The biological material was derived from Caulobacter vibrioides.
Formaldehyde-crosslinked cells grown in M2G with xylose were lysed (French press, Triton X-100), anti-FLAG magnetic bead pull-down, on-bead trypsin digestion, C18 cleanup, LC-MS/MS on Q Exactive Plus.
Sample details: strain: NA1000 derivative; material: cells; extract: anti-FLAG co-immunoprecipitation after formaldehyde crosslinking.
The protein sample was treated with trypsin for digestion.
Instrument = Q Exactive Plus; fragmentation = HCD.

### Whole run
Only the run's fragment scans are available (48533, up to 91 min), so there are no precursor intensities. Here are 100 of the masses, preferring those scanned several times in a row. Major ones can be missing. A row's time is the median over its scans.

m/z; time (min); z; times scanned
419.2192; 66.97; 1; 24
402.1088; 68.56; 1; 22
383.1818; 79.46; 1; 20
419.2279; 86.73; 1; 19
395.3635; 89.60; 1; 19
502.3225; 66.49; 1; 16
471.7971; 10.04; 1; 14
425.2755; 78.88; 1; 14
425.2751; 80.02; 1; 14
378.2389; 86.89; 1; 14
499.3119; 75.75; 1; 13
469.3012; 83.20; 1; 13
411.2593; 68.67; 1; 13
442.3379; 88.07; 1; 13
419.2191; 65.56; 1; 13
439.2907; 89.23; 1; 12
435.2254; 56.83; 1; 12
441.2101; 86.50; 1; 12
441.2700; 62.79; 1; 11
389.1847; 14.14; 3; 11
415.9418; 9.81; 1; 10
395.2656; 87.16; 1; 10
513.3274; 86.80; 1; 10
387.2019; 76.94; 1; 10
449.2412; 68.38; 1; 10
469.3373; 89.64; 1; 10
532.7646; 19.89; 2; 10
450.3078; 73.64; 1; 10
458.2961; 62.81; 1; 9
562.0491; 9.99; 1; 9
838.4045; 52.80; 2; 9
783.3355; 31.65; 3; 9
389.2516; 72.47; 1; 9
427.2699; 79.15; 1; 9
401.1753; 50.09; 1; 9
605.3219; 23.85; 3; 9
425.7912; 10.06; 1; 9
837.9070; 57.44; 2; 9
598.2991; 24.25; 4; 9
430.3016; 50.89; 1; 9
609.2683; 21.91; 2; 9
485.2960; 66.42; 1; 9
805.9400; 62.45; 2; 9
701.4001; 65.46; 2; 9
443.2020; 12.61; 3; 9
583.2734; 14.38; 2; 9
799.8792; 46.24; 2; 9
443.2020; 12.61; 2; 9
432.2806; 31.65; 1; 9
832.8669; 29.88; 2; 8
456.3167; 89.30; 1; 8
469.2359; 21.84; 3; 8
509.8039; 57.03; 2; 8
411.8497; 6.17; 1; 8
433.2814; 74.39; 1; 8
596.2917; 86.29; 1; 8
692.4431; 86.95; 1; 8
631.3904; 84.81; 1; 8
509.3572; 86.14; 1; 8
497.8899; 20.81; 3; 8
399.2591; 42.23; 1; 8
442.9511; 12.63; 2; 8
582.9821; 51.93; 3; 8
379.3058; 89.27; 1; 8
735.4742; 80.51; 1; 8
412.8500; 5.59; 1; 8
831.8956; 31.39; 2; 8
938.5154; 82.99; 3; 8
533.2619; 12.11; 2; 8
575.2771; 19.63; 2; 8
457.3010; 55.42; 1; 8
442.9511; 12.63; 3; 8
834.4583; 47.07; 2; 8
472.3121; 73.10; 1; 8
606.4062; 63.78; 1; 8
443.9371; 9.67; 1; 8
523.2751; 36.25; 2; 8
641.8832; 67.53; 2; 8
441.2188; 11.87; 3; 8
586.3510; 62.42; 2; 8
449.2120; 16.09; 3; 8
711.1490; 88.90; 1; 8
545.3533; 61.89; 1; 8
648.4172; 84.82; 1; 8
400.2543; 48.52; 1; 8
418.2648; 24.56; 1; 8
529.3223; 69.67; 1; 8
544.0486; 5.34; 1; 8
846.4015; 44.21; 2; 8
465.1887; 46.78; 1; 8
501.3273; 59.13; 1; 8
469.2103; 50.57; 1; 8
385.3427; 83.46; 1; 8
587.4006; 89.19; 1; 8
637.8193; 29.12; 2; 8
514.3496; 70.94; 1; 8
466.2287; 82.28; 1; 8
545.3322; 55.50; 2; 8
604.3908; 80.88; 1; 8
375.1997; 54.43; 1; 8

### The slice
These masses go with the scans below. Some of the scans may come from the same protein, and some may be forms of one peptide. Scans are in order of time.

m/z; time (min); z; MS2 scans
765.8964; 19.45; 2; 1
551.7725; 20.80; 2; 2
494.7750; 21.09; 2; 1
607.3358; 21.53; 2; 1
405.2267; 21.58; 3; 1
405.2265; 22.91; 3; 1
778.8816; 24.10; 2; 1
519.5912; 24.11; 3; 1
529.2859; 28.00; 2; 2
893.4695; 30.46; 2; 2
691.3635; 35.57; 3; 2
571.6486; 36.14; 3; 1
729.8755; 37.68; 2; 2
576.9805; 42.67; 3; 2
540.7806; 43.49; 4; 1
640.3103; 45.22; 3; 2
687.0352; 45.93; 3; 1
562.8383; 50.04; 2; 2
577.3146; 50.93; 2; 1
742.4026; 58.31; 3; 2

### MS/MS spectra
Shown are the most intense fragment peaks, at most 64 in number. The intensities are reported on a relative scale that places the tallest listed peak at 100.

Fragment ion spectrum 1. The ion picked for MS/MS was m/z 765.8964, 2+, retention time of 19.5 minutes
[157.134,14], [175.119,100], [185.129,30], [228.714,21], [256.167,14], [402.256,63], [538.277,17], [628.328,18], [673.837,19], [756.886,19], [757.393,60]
Putative IDs:
1. LAAAETALGESDARR (very likely)
Protein: Intermediate filament-like cell shape determinant creS (creS, A0A0H3CD98)
Annotation: {"y1": 175.119, "y3": 402.256, "y10++": 538.277, "y13++": 673.837, "b2": 185.129, "b3": 256.167, "b7": 628.328, "a2": 157.134, "precursor-H2O++": 756.886}

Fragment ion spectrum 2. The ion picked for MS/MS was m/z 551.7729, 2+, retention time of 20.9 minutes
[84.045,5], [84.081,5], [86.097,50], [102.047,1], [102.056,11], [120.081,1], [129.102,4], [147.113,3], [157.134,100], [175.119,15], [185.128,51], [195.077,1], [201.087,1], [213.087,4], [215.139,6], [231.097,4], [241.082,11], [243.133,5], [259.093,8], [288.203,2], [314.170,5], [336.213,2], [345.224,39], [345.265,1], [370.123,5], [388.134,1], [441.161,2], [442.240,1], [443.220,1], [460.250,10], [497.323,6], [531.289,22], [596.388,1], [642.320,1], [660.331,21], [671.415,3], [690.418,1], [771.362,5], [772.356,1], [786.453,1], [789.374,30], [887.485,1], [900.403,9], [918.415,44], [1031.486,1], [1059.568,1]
Putative IDs:
1. ALEEEADGLR (near certain)
Protein: Intermediate filament-like cell shape determinant creS (creS, A0A0H3CD98)
Annotation: {"y1": 175.119, "y2": 288.203, "y3": 345.224, "y4": 460.250, "y5": 531.289, "y6": 660.331, "y7": 789.374, "y8": 918.415, "b2": 185.128, "b3": 314.170, "y4-H2O": 442.240, "y6-H2O": 642.320, "y7-H2O": 771.362, "y8-H2O": 900.403, "a2": 157.134, "internal EA": 201.087, "internal LE-CO": 215.139, "internal EE-CO": 231.097, "internal EE-H2O": 241.082, "internal LE": 243.133, "internal EE": 259.093, "internal EEE-H2O": 370.123, "internal EEE": 388.134, "immonium E-H2O": 84.045, "immonium L/I": 86.097, "immonium E": 102.056}

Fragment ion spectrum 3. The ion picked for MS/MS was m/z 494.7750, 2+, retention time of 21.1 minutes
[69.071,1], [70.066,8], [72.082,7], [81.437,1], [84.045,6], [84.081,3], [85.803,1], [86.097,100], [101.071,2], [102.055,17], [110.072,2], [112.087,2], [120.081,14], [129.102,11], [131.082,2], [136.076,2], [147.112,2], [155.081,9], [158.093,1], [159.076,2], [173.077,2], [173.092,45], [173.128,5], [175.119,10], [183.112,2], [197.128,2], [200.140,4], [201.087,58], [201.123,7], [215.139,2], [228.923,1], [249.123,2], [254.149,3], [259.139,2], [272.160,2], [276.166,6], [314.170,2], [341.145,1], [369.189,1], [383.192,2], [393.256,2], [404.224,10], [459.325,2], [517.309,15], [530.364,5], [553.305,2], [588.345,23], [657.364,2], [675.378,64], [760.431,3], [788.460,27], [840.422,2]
Putative IDs:
1. AEISALQTR (near certain)
Protein: Intermediate filament-like cell shape determinant creS (creS, A0A0H3CD98)
Annotation: {"y1": 175.119, "y2": 276.166, "y3": 404.224, "y4": 517.309, "y5": 588.345, "y6": 675.378, "y7": 788.460, "b2": 201.087, "b3": 314.170, "y1-NH3": 158.093, "y2-NH3": 259.139, "y6-H2O": 657.364, "b4-H2O": 383.192, "a2": 173.092, "internal SA-CO": 131.082, "internal SA": 159.076, "internal IS-CO": 173.128, "internal IS-H2O": 183.112, "internal IS": 201.123, "internal ISA-H2O": 254.149, "internal ISA": 272.160, "immonium E-H2O": 84.045, "immonium L/I": 86.097, "immonium Q": 101.071, "immonium E": 102.055, "immonium R-NH3": 112.087}
Looks chimeric with: VRAPESAEIAALKK (3+, m/z 494.96): y1 147.112, y4 459.325, y5 530.364, b5 553.305, b8 840.422

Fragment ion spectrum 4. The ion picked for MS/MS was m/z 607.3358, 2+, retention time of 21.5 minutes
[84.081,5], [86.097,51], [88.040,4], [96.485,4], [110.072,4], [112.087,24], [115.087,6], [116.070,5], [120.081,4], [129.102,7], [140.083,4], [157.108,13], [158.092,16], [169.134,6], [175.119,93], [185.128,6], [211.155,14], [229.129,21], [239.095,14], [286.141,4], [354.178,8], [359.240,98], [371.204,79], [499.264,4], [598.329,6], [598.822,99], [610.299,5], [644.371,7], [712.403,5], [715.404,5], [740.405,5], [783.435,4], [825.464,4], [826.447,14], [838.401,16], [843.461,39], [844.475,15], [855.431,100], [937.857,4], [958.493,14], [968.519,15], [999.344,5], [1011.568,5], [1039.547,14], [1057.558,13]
Putative IDs:
1. RVDQAGLDLAR (near certain)
Protein: Intermediate filament-like cell shape determinant creS (creS, A0A0H3CD98)
Annotation: {"y1": 175.119, "y3": 359.240, "y6": 644.371, "y7": 715.404, "y8": 843.461, "y9": 958.493, "y10": 1057.558, "b3": 371.204, "b4": 499.264, "b7": 740.405, "b8": 855.431, "b9": 968.519, "b10": 1039.547, "y1-H2O": 157.108, "y1-NH3": 158.092, "y2-NH3": 229.129, "y8-H2O": 825.464, "y8-NH3": 826.447, "b3-NH3": 354.178, "b6-NH3": 610.299, "b8-NH3": 838.401, "precursor-H2O++": 598.329, "precursor-NH3++": 598.822, "internal LA": 185.128, "internal GLD": 286.141, "immonium L/I": 86.097, "immonium D": 88.040, "immonium R-NH3": 112.087}

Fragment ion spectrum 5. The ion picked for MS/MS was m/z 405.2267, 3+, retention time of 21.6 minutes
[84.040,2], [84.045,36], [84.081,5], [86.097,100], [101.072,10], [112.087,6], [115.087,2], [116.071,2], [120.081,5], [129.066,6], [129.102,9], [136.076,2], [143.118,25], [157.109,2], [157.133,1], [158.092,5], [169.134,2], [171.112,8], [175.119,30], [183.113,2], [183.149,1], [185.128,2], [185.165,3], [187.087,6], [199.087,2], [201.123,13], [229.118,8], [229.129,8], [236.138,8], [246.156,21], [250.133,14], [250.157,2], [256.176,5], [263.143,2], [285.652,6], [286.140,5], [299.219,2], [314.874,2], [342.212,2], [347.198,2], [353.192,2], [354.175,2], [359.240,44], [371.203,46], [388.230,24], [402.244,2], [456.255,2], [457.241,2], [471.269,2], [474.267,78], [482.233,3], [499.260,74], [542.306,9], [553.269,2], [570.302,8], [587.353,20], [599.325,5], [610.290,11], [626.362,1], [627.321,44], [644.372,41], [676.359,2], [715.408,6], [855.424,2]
The same neutral mass as scan 4, at another charge and at about the same time. The peaks in common include that scan's b3, b4, b8, y1, y3, y6 and y7.
Putative IDs:
1. RVDQAGLDLAR (near certain)
Protein: Intermediate filament-like cell shape determinant creS (creS, A0A0H3CD98)
Annotation: {"y1": 175.119, "y2": 246.156, "y3": 359.240, "y4": 474.267, "y5": 587.353, "y6": 644.372, "y7": 715.408, "b2": 256.176, "b3": 371.203, "b4": 499.260, "b4++": 250.133, "b5": 570.302, "b5++": 285.652, "b6": 627.321, "b8": 855.424, "y1-H2O": 157.109, "y1-NH3": 158.092, "y2-NH3": 229.129, "y3-NH3": 342.212, "y4-H2O": 456.255, "y4-NH3": 457.241, "y6-H2O": 626.362, "b3-H2O": 353.192, "b3-NH3": 354.175, "b4-NH3": 482.233, "b5-NH3": 553.269, "b6-NH3": 610.290, "a4": 471.269, "a5": 542.306, "a6": 599.325, "internal AG": 129.066, "internal GL-CO": 143.118, "internal LA-CO": 157.133, "internal GL": 171.112, "internal LA": 185.128, "internal LD-CO": 201.123, "internal LD": 229.118, "internal GLD": 286.140, "immonium Q-NH3": 84.045, "immonium L/I": 86.097, "immonium Q": 101.072, "immonium R-NH3": 112.087}

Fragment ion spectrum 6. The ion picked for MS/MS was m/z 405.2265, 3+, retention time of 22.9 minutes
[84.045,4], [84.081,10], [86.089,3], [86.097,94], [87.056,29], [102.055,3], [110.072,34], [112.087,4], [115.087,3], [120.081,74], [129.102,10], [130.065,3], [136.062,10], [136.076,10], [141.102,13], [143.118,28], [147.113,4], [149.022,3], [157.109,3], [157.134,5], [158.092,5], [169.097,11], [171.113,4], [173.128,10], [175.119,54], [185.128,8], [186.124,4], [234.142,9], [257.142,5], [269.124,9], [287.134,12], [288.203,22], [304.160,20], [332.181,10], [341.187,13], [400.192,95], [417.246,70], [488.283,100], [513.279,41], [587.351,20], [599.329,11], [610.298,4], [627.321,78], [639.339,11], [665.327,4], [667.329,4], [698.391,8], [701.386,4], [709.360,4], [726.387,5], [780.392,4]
Putative IDs:
1. RAGDLNVALER (near certain)
Protein: Intermediate filament-like cell shape determinant creS (creS, A0A0H3CD98)
Annotation: {"y1": 175.119, "y2": 304.160, "y3": 417.246, "y4": 488.283, "y5": 587.351, "y6": 701.386, "b4": 400.192, "b5": 513.279, "b5++": 257.142, "b6": 627.321, "b7": 726.387, "y1-H2O": 157.109, "y1-NH3": 158.092, "y2-NH3": 287.134, "b6-NH3": 610.298, "b7-NH3": 709.360, "b8-NH3": 780.392, "a6": 599.329, "a7": 698.391, "internal VA-CO": 143.118, "internal AL-CO": 157.134, "internal VA": 171.113, "internal AL": 185.128, "immonium E-H2O": 84.045, "immonium L/I": 86.097, "immonium N": 87.056, "immonium E": 102.055, "immonium R-NH3": 112.087}

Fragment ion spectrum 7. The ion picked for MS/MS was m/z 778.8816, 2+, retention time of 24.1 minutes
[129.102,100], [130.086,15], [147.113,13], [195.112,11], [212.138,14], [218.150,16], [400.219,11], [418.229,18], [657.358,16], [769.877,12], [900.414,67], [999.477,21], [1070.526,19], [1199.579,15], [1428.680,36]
Putative IDs:
1. KTQEAVGYFDEAAK (near certain)
Protein: Conserved hypothetical membrane protein (CCNA_01724, A0A0H3C8N5)
Annotation: {"y1": 147.113, "y2": 218.150, "y4": 418.229, "y8": 900.414, "y9": 999.477, "y10": 1070.526, "y11": 1199.579, "y13": 1428.680, "b6": 657.358, "y1-H2O": 129.102, "y1-NH3": 130.086, "y4-H2O": 400.219, "b2-H2O": 212.138, "precursor-H2O++": 769.877}

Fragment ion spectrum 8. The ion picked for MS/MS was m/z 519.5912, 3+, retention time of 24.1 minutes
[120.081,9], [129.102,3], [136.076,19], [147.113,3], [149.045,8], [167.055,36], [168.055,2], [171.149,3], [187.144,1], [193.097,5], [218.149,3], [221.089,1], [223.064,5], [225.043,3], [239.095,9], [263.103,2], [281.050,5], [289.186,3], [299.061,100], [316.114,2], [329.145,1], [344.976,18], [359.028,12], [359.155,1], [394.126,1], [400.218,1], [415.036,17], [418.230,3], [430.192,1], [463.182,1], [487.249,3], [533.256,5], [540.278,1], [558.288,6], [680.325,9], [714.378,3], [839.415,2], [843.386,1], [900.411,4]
The same neutral mass as scan 7, in a different charge state and at about the same time. Shared peaks include scan 7's y1, y2, y4 and y8.
Putative IDs:
1. KTQEAVGYFDEAAK (near certain)
Protein: Conserved hypothetical membrane protein (CCNA_01724, A0A0H3C8N5)
Annotation: {"y1": 147.113, "y2": 218.149, "y3": 289.186, "y4": 418.230, "y5": 533.256, "y6": 680.325, "y7": 843.386, "y8": 900.411, "b4": 487.249, "b5": 558.288, "b7": 714.378, "y1-H2O": 129.102, "y4-H2O": 400.218, "b5-H2O": 540.278, "internal DEA": 316.114, "internal QEA": 329.145, "internal TQE": 359.155, "internal TQEA": 430.192, "internal FDEA": 463.182, "immonium F": 120.081, "immonium Y": 136.076}

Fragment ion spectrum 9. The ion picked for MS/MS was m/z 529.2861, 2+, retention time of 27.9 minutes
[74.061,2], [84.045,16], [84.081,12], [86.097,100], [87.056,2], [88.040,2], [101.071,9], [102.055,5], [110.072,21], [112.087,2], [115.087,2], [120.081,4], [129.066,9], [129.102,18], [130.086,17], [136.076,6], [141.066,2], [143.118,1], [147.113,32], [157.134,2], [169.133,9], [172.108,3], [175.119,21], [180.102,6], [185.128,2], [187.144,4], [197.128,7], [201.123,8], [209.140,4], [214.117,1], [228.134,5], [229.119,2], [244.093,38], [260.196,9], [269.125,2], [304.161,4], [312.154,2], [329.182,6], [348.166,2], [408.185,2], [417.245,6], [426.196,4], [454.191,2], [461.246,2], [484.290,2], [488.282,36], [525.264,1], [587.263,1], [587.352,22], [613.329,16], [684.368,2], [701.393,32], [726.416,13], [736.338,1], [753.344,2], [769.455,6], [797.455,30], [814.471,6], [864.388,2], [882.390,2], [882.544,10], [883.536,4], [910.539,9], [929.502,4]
Compared with scan 6, the neutral mass is about 156.10 Da lighter. The peaks in common include that scan's y1, y2, y3, y4, y5 and y6. Moved by the same mass: that scan's b4 to 244.093 (b3 here).
Putative IDs:
1. AGDLNVALER (near certain)
Protein: Intermediate filament-like cell shape determinant creS (creS, A0A0H3CD98)
Annotation: {"y1": 175.119, "y2": 304.161, "y3": 417.245, "y4": 488.282, "y5": 587.352, "y6": 701.393, "y7": 814.471, "y8": 929.502, "b2": 129.066, "b3": 244.093, "y6-NH3": 684.368, "y7-NH3": 797.455, "b5-NH3": 454.191, "a2": 101.071, "internal AL-CO": 157.134, "internal AL": 185.128, "internal DL-CO": 201.123, "internal NV": 214.117, "internal LN": 228.134, "internal DL": 229.119, "immonium E-H2O": 84.045, "immonium L/I": 86.097, "immonium N": 87.056, "immonium D": 88.040, "immonium E": 102.055, "immonium R-NH3": 112.087}
Looks chimeric with: REVVELAIK (2+, m/z 528.82): y1 147.113, y2 260.196, b4 484.290, b5 613.329, b6 726.416, b8 910.539

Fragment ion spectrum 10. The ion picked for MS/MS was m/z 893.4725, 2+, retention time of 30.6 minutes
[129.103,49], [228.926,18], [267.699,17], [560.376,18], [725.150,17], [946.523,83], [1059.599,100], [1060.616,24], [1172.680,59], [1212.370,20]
Putative IDs:
1. ANQDNALLGEEAATLKK (very likely)
Protein: Intermediate filament-like cell shape determinant creS (creS, A0A0H3CD98)
Annotation: {"y5": 560.376, "y9": 946.523, "y10": 1059.599, "y11": 1172.680, "y1-H2O": 129.103}

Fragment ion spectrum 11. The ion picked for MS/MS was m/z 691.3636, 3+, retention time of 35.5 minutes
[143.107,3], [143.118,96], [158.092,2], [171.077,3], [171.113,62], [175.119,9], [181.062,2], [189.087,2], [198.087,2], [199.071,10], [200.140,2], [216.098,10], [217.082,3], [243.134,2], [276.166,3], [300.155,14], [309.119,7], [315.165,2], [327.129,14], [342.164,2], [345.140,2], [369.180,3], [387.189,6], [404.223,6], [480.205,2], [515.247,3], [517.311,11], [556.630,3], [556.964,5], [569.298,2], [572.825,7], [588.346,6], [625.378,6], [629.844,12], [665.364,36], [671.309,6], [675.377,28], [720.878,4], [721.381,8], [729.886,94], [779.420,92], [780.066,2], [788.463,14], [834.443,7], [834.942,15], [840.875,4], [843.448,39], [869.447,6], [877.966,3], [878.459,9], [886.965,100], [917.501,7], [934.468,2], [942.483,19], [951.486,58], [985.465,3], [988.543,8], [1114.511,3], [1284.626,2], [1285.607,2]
Compared with scan 3, this peptide measures about 1083.53 Da heavier. Recurring here: that scan's y1, y2, y3, y4, y5, y6 and y7. Shifted by that mass: scan 3's b2 to 1284.626 (b12 here).
Putative IDs:
1. GLESQVEANRAEISALQTR (near certain)
Protein: Intermediate filament-like cell shape determinant creS (creS, A0A0H3CD98)
Annotation: {"y1": 175.119, "y2": 276.166, "y3": 404.223, "y4": 517.311, "y5": 588.346, "y6": 675.377, "y7": 788.463, "y8": 917.501, "y9": 988.543, "y10++": 572.825, "y11++": 629.844, "y12++": 665.364, "y13++": 729.886, "y14++": 779.420, "y15++": 843.448, "y16++": 886.965, "y17++": 951.486, "b2": 171.113, "b3": 300.155, "b4": 387.189, "b5": 515.247, "b12": 1284.626, "y1-NH3": 158.092, "y13-H2O++": 720.878, "y15-H2O++": 834.443, "y16-H2O++": 877.966, "y16-NH3++": 878.459, "y17-H2O++": 942.483, "b4-H2O": 369.180, "a2": 143.118, "internal ES-CO": 189.087, "internal SQ-H2O": 198.087, "internal ES-H2O": 199.071, "internal SQ": 216.098, "internal ES": 217.082, "internal LE": 243.134, "internal SQV": 315.165, "internal ESQ-H2O": 327.129, "internal ESQ": 345.140}

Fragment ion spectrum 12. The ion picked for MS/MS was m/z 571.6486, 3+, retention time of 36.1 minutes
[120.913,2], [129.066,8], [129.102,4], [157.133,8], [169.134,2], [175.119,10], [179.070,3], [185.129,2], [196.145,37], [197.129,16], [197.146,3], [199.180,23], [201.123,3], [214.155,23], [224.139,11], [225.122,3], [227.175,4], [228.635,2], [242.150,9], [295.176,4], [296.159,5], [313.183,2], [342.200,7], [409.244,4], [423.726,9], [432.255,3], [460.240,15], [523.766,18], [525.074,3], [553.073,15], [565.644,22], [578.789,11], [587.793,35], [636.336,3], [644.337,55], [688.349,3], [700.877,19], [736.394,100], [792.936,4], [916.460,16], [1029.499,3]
Putative IDs:
1. QIALIQAEEREVSAR (near certain)
Protein: Intermediate filament-like cell shape determinant creS (creS, A0A0H3CD98)
Annotation: {"y1": 175.119, "y4": 432.255, "y7++": 423.726, "y9++": 523.766, "y10++": 587.793, "y11++": 644.337, "y12++": 700.877, "y13++": 736.394, "y14++": 792.936, "b2": 242.150, "b3": 313.183, "y9-NH3": 1029.499, "y10-H2O++": 578.789, "b2-H2O": 224.139, "b2-NH3": 225.122, "b3-H2O": 295.176, "b3-NH3": 296.159, "b4-NH3": 409.244, "a2": 214.155, "precursor-H2O+++": 565.644, "internal IA-CO": 157.133, "internal IA": 185.129, "internal LI-CO": 199.180, "internal LI": 227.175}

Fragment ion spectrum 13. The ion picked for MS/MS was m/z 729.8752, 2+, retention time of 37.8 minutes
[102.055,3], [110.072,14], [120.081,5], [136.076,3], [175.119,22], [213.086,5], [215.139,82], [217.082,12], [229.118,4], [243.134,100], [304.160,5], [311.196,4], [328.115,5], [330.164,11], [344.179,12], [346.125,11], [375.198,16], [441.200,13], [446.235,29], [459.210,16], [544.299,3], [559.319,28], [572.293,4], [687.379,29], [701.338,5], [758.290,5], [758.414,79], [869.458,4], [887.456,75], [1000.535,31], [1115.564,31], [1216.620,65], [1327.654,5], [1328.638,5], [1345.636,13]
Putative IDs:
1. IETDLEAQLAAER (near certain)
Protein: Intermediate filament-like cell shape determinant creS (creS, A0A0H3CD98)
Annotation: {"y1": 175.119, "y2": 304.160, "y3": 375.198, "y4": 446.235, "y5": 559.319, "y6": 687.379, "y7": 758.414, "y8": 887.456, "y9": 1000.535, "y10": 1115.564, "y11": 1216.620, "y12": 1345.636, "b2": 243.134, "b3": 344.179, "b4": 459.210, "b5": 572.293, "b6": 701.338, "y8-H2O": 869.458, "y12-H2O": 1327.654, "y12-NH3": 1328.638, "b4-H2O": 441.200, "a2": 215.139, "a5": 544.299, "internal TD": 217.082, "internal DL": 229.118, "internal ETD-H2O": 328.115, "internal TDL": 330.164, "internal ETD": 346.125, "immonium E": 102.055}

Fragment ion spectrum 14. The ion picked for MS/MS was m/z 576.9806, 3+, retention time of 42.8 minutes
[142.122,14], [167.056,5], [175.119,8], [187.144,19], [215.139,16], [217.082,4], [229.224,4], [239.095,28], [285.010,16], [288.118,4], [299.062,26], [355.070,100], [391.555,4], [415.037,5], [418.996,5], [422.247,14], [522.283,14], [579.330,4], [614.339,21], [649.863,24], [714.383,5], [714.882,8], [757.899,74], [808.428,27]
Putative IDs:
1. LTSEAALAEGALEAARR (near certain)
Protein: Intermediate filament-like cell shape determinant creS (creS, A0A0H3CD98)
Annotation: {"y1": 175.119, "y8++": 422.247, "y10++": 522.283, "y12++": 614.339, "y13++": 649.863, "y14++": 714.383, "y15++": 757.899, "y16++": 808.428, "b2": 215.139, "a2": 187.144, "internal SE": 217.082, "internal SEA": 288.118, "y14++ M+1": 714.882}

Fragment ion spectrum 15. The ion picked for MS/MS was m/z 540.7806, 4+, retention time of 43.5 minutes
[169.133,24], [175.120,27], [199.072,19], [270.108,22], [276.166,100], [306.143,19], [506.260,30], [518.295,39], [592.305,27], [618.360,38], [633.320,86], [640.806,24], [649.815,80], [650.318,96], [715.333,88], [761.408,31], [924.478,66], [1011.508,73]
Putative IDs:
1. LKSAFALMDTASYKDIETR (near certain)
Protein: Conserved hypothetical membrane protein (CCNA_01724, A0A0H3C8N5)
Annotation: {"y1": 175.120, "y2": 276.166, "y4": 518.295, "y5": 633.320, "y6": 761.408, "y7": 924.478, "y8": 1011.508, "y8++": 506.260, "y10++": 592.305, "y11++": 649.815, "y12++": 715.333, "b6": 618.360, "y11-H2O++": 640.806, "internal SAF": 306.143, "y11++ M+1": 650.318}

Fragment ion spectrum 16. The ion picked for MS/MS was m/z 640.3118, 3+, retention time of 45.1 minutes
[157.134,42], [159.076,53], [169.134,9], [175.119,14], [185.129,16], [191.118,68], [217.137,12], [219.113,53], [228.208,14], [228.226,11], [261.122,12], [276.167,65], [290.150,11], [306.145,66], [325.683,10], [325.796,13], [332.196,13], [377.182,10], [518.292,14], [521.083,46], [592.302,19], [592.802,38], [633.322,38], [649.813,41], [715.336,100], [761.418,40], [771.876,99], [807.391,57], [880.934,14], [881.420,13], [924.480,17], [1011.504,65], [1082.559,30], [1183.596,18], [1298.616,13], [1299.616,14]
Compared with scan 15, the neutral mass is about 241.18 Da lighter. Shared peaks include that scan's y4, y5, y6, y7, y8, y10++, y11++ and y12++. Moved by the same mass: that scan's b6 to 377.182 (b4 here).
Putative IDs:
1. SAFALMDTASYKDIETR (near certain)
Protein: Conserved hypothetical membrane protein (CCNA_01724, A0A0H3C8N5)
Annotation: {"y1": 175.119, "y2": 276.167, "y4": 518.292, "y5": 633.322, "y6": 761.418, "y7": 924.480, "y8": 1011.504, "y9": 1082.559, "y10": 1183.596, "y10++": 592.302, "y11": 1298.616, "y11++": 649.813, "y12++": 715.336, "y13++": 771.876, "y14++": 807.391, "y15++": 880.934, "b2": 159.076, "b3": 306.145, "b4": 377.182, "internal AL-CO": 157.134, "internal AL": 185.129, "internal AF-CO": 191.118, "internal AF": 219.113, "internal AFA": 290.150, "internal FAL": 332.196, "y11 M+1": 1299.616}

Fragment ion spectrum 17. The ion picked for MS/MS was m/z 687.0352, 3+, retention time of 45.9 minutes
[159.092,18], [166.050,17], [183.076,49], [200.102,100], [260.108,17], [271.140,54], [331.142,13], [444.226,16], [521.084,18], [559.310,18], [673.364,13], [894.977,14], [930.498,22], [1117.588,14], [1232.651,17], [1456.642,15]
Putative IDs:
1. AQAAMQLIDSGSAKDLAAAVK (very likely)
Protein: Conserved hypothetical membrane protein (CCNA_01724, A0A0H3C8N5)
Annotation: {"y12++": 559.310, "y13": 1232.651, "y14++": 673.364, "y18++": 894.977, "y19++": 930.498, "b2": 200.102, "b3": 271.140, "b2-NH3": 183.076, "internal MQ": 260.108, "internal AMQ": 331.142, "internal AMQL": 444.226}

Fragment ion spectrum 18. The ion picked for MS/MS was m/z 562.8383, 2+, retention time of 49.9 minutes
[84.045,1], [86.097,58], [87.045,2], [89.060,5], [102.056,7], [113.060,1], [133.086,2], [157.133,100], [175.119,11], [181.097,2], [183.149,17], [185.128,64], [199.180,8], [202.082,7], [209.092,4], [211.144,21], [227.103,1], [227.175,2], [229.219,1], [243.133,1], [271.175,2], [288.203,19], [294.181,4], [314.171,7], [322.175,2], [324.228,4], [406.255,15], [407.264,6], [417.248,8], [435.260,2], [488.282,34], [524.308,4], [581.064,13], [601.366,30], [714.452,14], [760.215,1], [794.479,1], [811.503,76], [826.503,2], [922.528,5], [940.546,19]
Putative IDs:
1. AIEPLIAEIR (near certain)
Protein: Intermediate filament-like cell shape determinant creS (creS, A0A0H3CD98)
Annotation: {"y1": 175.119, "y2": 288.203, "y3": 417.248, "y4": 488.282, "y5": 601.366, "y6": 714.452, "y7": 811.503, "y7++": 406.255, "y8": 940.546, "b2": 185.128, "b3": 314.171, "b5": 524.308, "y2-NH3": 271.175, "y7-NH3": 794.479, "y8-H2O": 922.528, "a2": 157.133, "internal PL-CO": 183.149, "internal LI-CO": 199.180, "internal EP-H2O": 209.092, "internal PL": 211.144, "internal EP": 227.103, "internal LI": 227.175, "internal IE": 243.133, "internal PLI": 324.228, "immonium E-H2O": 84.045, "immonium L/I": 86.097, "immonium E": 102.056}

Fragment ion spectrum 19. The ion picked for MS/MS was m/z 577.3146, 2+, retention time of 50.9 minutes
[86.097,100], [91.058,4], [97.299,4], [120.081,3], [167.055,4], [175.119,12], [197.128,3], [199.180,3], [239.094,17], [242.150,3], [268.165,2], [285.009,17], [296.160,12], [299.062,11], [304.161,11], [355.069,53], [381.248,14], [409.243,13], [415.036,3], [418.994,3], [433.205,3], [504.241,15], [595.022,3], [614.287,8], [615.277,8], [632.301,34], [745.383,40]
Putative IDs:
1. [Gln->pyro-Glu]-QIALIQAEER (near certain)
Protein: Intermediate filament-like cell shape determinant creS (creS, A0A0H3CD98)
Annotation: {"y1": 175.119, "y2": 304.161, "y3": 433.205, "y4": 504.241, "y5": 632.301, "y6": 745.383, "b3": 296.160, "b4": 409.243, "y5-H2O": 614.287, "y5-NH3": 615.277, "a2": 197.128, "a3": 268.165, "a4": 381.248, "internal IQ": 242.150, "immonium L/I": 86.097}

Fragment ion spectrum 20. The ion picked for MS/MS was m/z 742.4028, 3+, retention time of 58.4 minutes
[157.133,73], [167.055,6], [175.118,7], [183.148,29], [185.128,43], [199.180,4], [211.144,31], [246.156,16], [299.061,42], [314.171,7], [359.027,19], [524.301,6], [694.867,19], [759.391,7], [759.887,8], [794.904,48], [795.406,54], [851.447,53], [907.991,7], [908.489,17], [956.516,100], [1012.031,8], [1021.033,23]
Compared with scan 18, the neutral mass is about 1100.52 Da heavier. Recurring here: that scan's b2, b3, b5 and y1. Shifted by that mass, divided by the ion's charge: scan 18's y7++ to 956.516 (y17++ here).
Putative IDs:
1. AIEPLIAEIRGPVSQEFEAR (very likely)
Protein: Intermediate filament-like cell shape determinant creS (creS, A0A0H3CD98)
Annotation: {"y1": 175.118, "y2": 246.156, "y12++": 694.867, "y13++": 759.391, "y14++": 794.904, "y15++": 851.447, "y16++": 907.991, "y17++": 956.516, "y18++": 1021.033, "b2": 185.128, "b3": 314.171, "b5": 524.301, "y18-H2O++": 1012.031, "a2": 157.133, "internal PL-CO": 183.148, "internal PL": 211.144, "y13++ M+1": 759.887, "y14++ M+1": 795.406}

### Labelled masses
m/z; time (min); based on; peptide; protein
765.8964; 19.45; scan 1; LAAAETALGESDARR; creS
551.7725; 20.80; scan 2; ALEEEADGLR; creS
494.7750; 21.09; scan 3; AEISALQTR; creS
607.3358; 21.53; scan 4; RVDQAGLDLAR; creS
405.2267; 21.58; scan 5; RVDQAGLDLAR; creS
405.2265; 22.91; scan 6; RAGDLNVALER; creS
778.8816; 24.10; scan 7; KTQEAVGYFDEAAK; Conserved hypothetical membrane protein (A0A0H3C8N5)
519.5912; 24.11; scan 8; KTQEAVGYFDEAAK; Conserved hypothetical membrane protein (A0A0H3C8N5)
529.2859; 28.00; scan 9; AGDLNVALER; creS
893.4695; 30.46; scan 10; ANQDNALLGEEAATLKK; creS
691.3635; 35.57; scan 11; GLESQVEANRAEISALQTR; creS
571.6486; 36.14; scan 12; QIALIQAEEREVSAR; creS
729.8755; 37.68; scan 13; IETDLEAQLAAER; creS
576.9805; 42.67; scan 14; LTSEAALAEGALEAARR; creS
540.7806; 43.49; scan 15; LKSAFALMDTASYKDIETR; Conserved hypothetical membrane protein (A0A0H3C8N5)
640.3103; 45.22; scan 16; SAFALMDTASYKDIETR; Conserved hypothetical membrane protein (A0A0H3C8N5)
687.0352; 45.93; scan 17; AQAAMQLIDSGSAKDLAAAVK; Conserved hypothetical membrane protein (A0A0H3C8N5)
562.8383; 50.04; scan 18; AIEPLIAEIR; creS
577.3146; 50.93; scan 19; [Gln->pyro-Glu]-QIALIQAEER; creS
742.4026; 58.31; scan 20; AIEPLIAEIRGPVSQEFEAR; creS

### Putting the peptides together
- Scans 1, 2, 3, 4, 5, 6, 9, 10, 11, 12, 13, 14, 18, 19 and 20: 14 peptides of Intermediate filament-like cell shape determinant creS (creS, A0A0H3CD98). These scans cover residues 61-80, 100-129, 202-229, 233-245, 268-286, 321-331, 338-347 and 420-436 of its 457 residues.
- Scans 7, 8, 15, 16 and 17: 4 peptides of Conserved hypothetical membrane protein (CCNA_01724, A0A0H3C8N5). These scans cover residues 107-120, 133-151 and 206-226 of its 250 residues.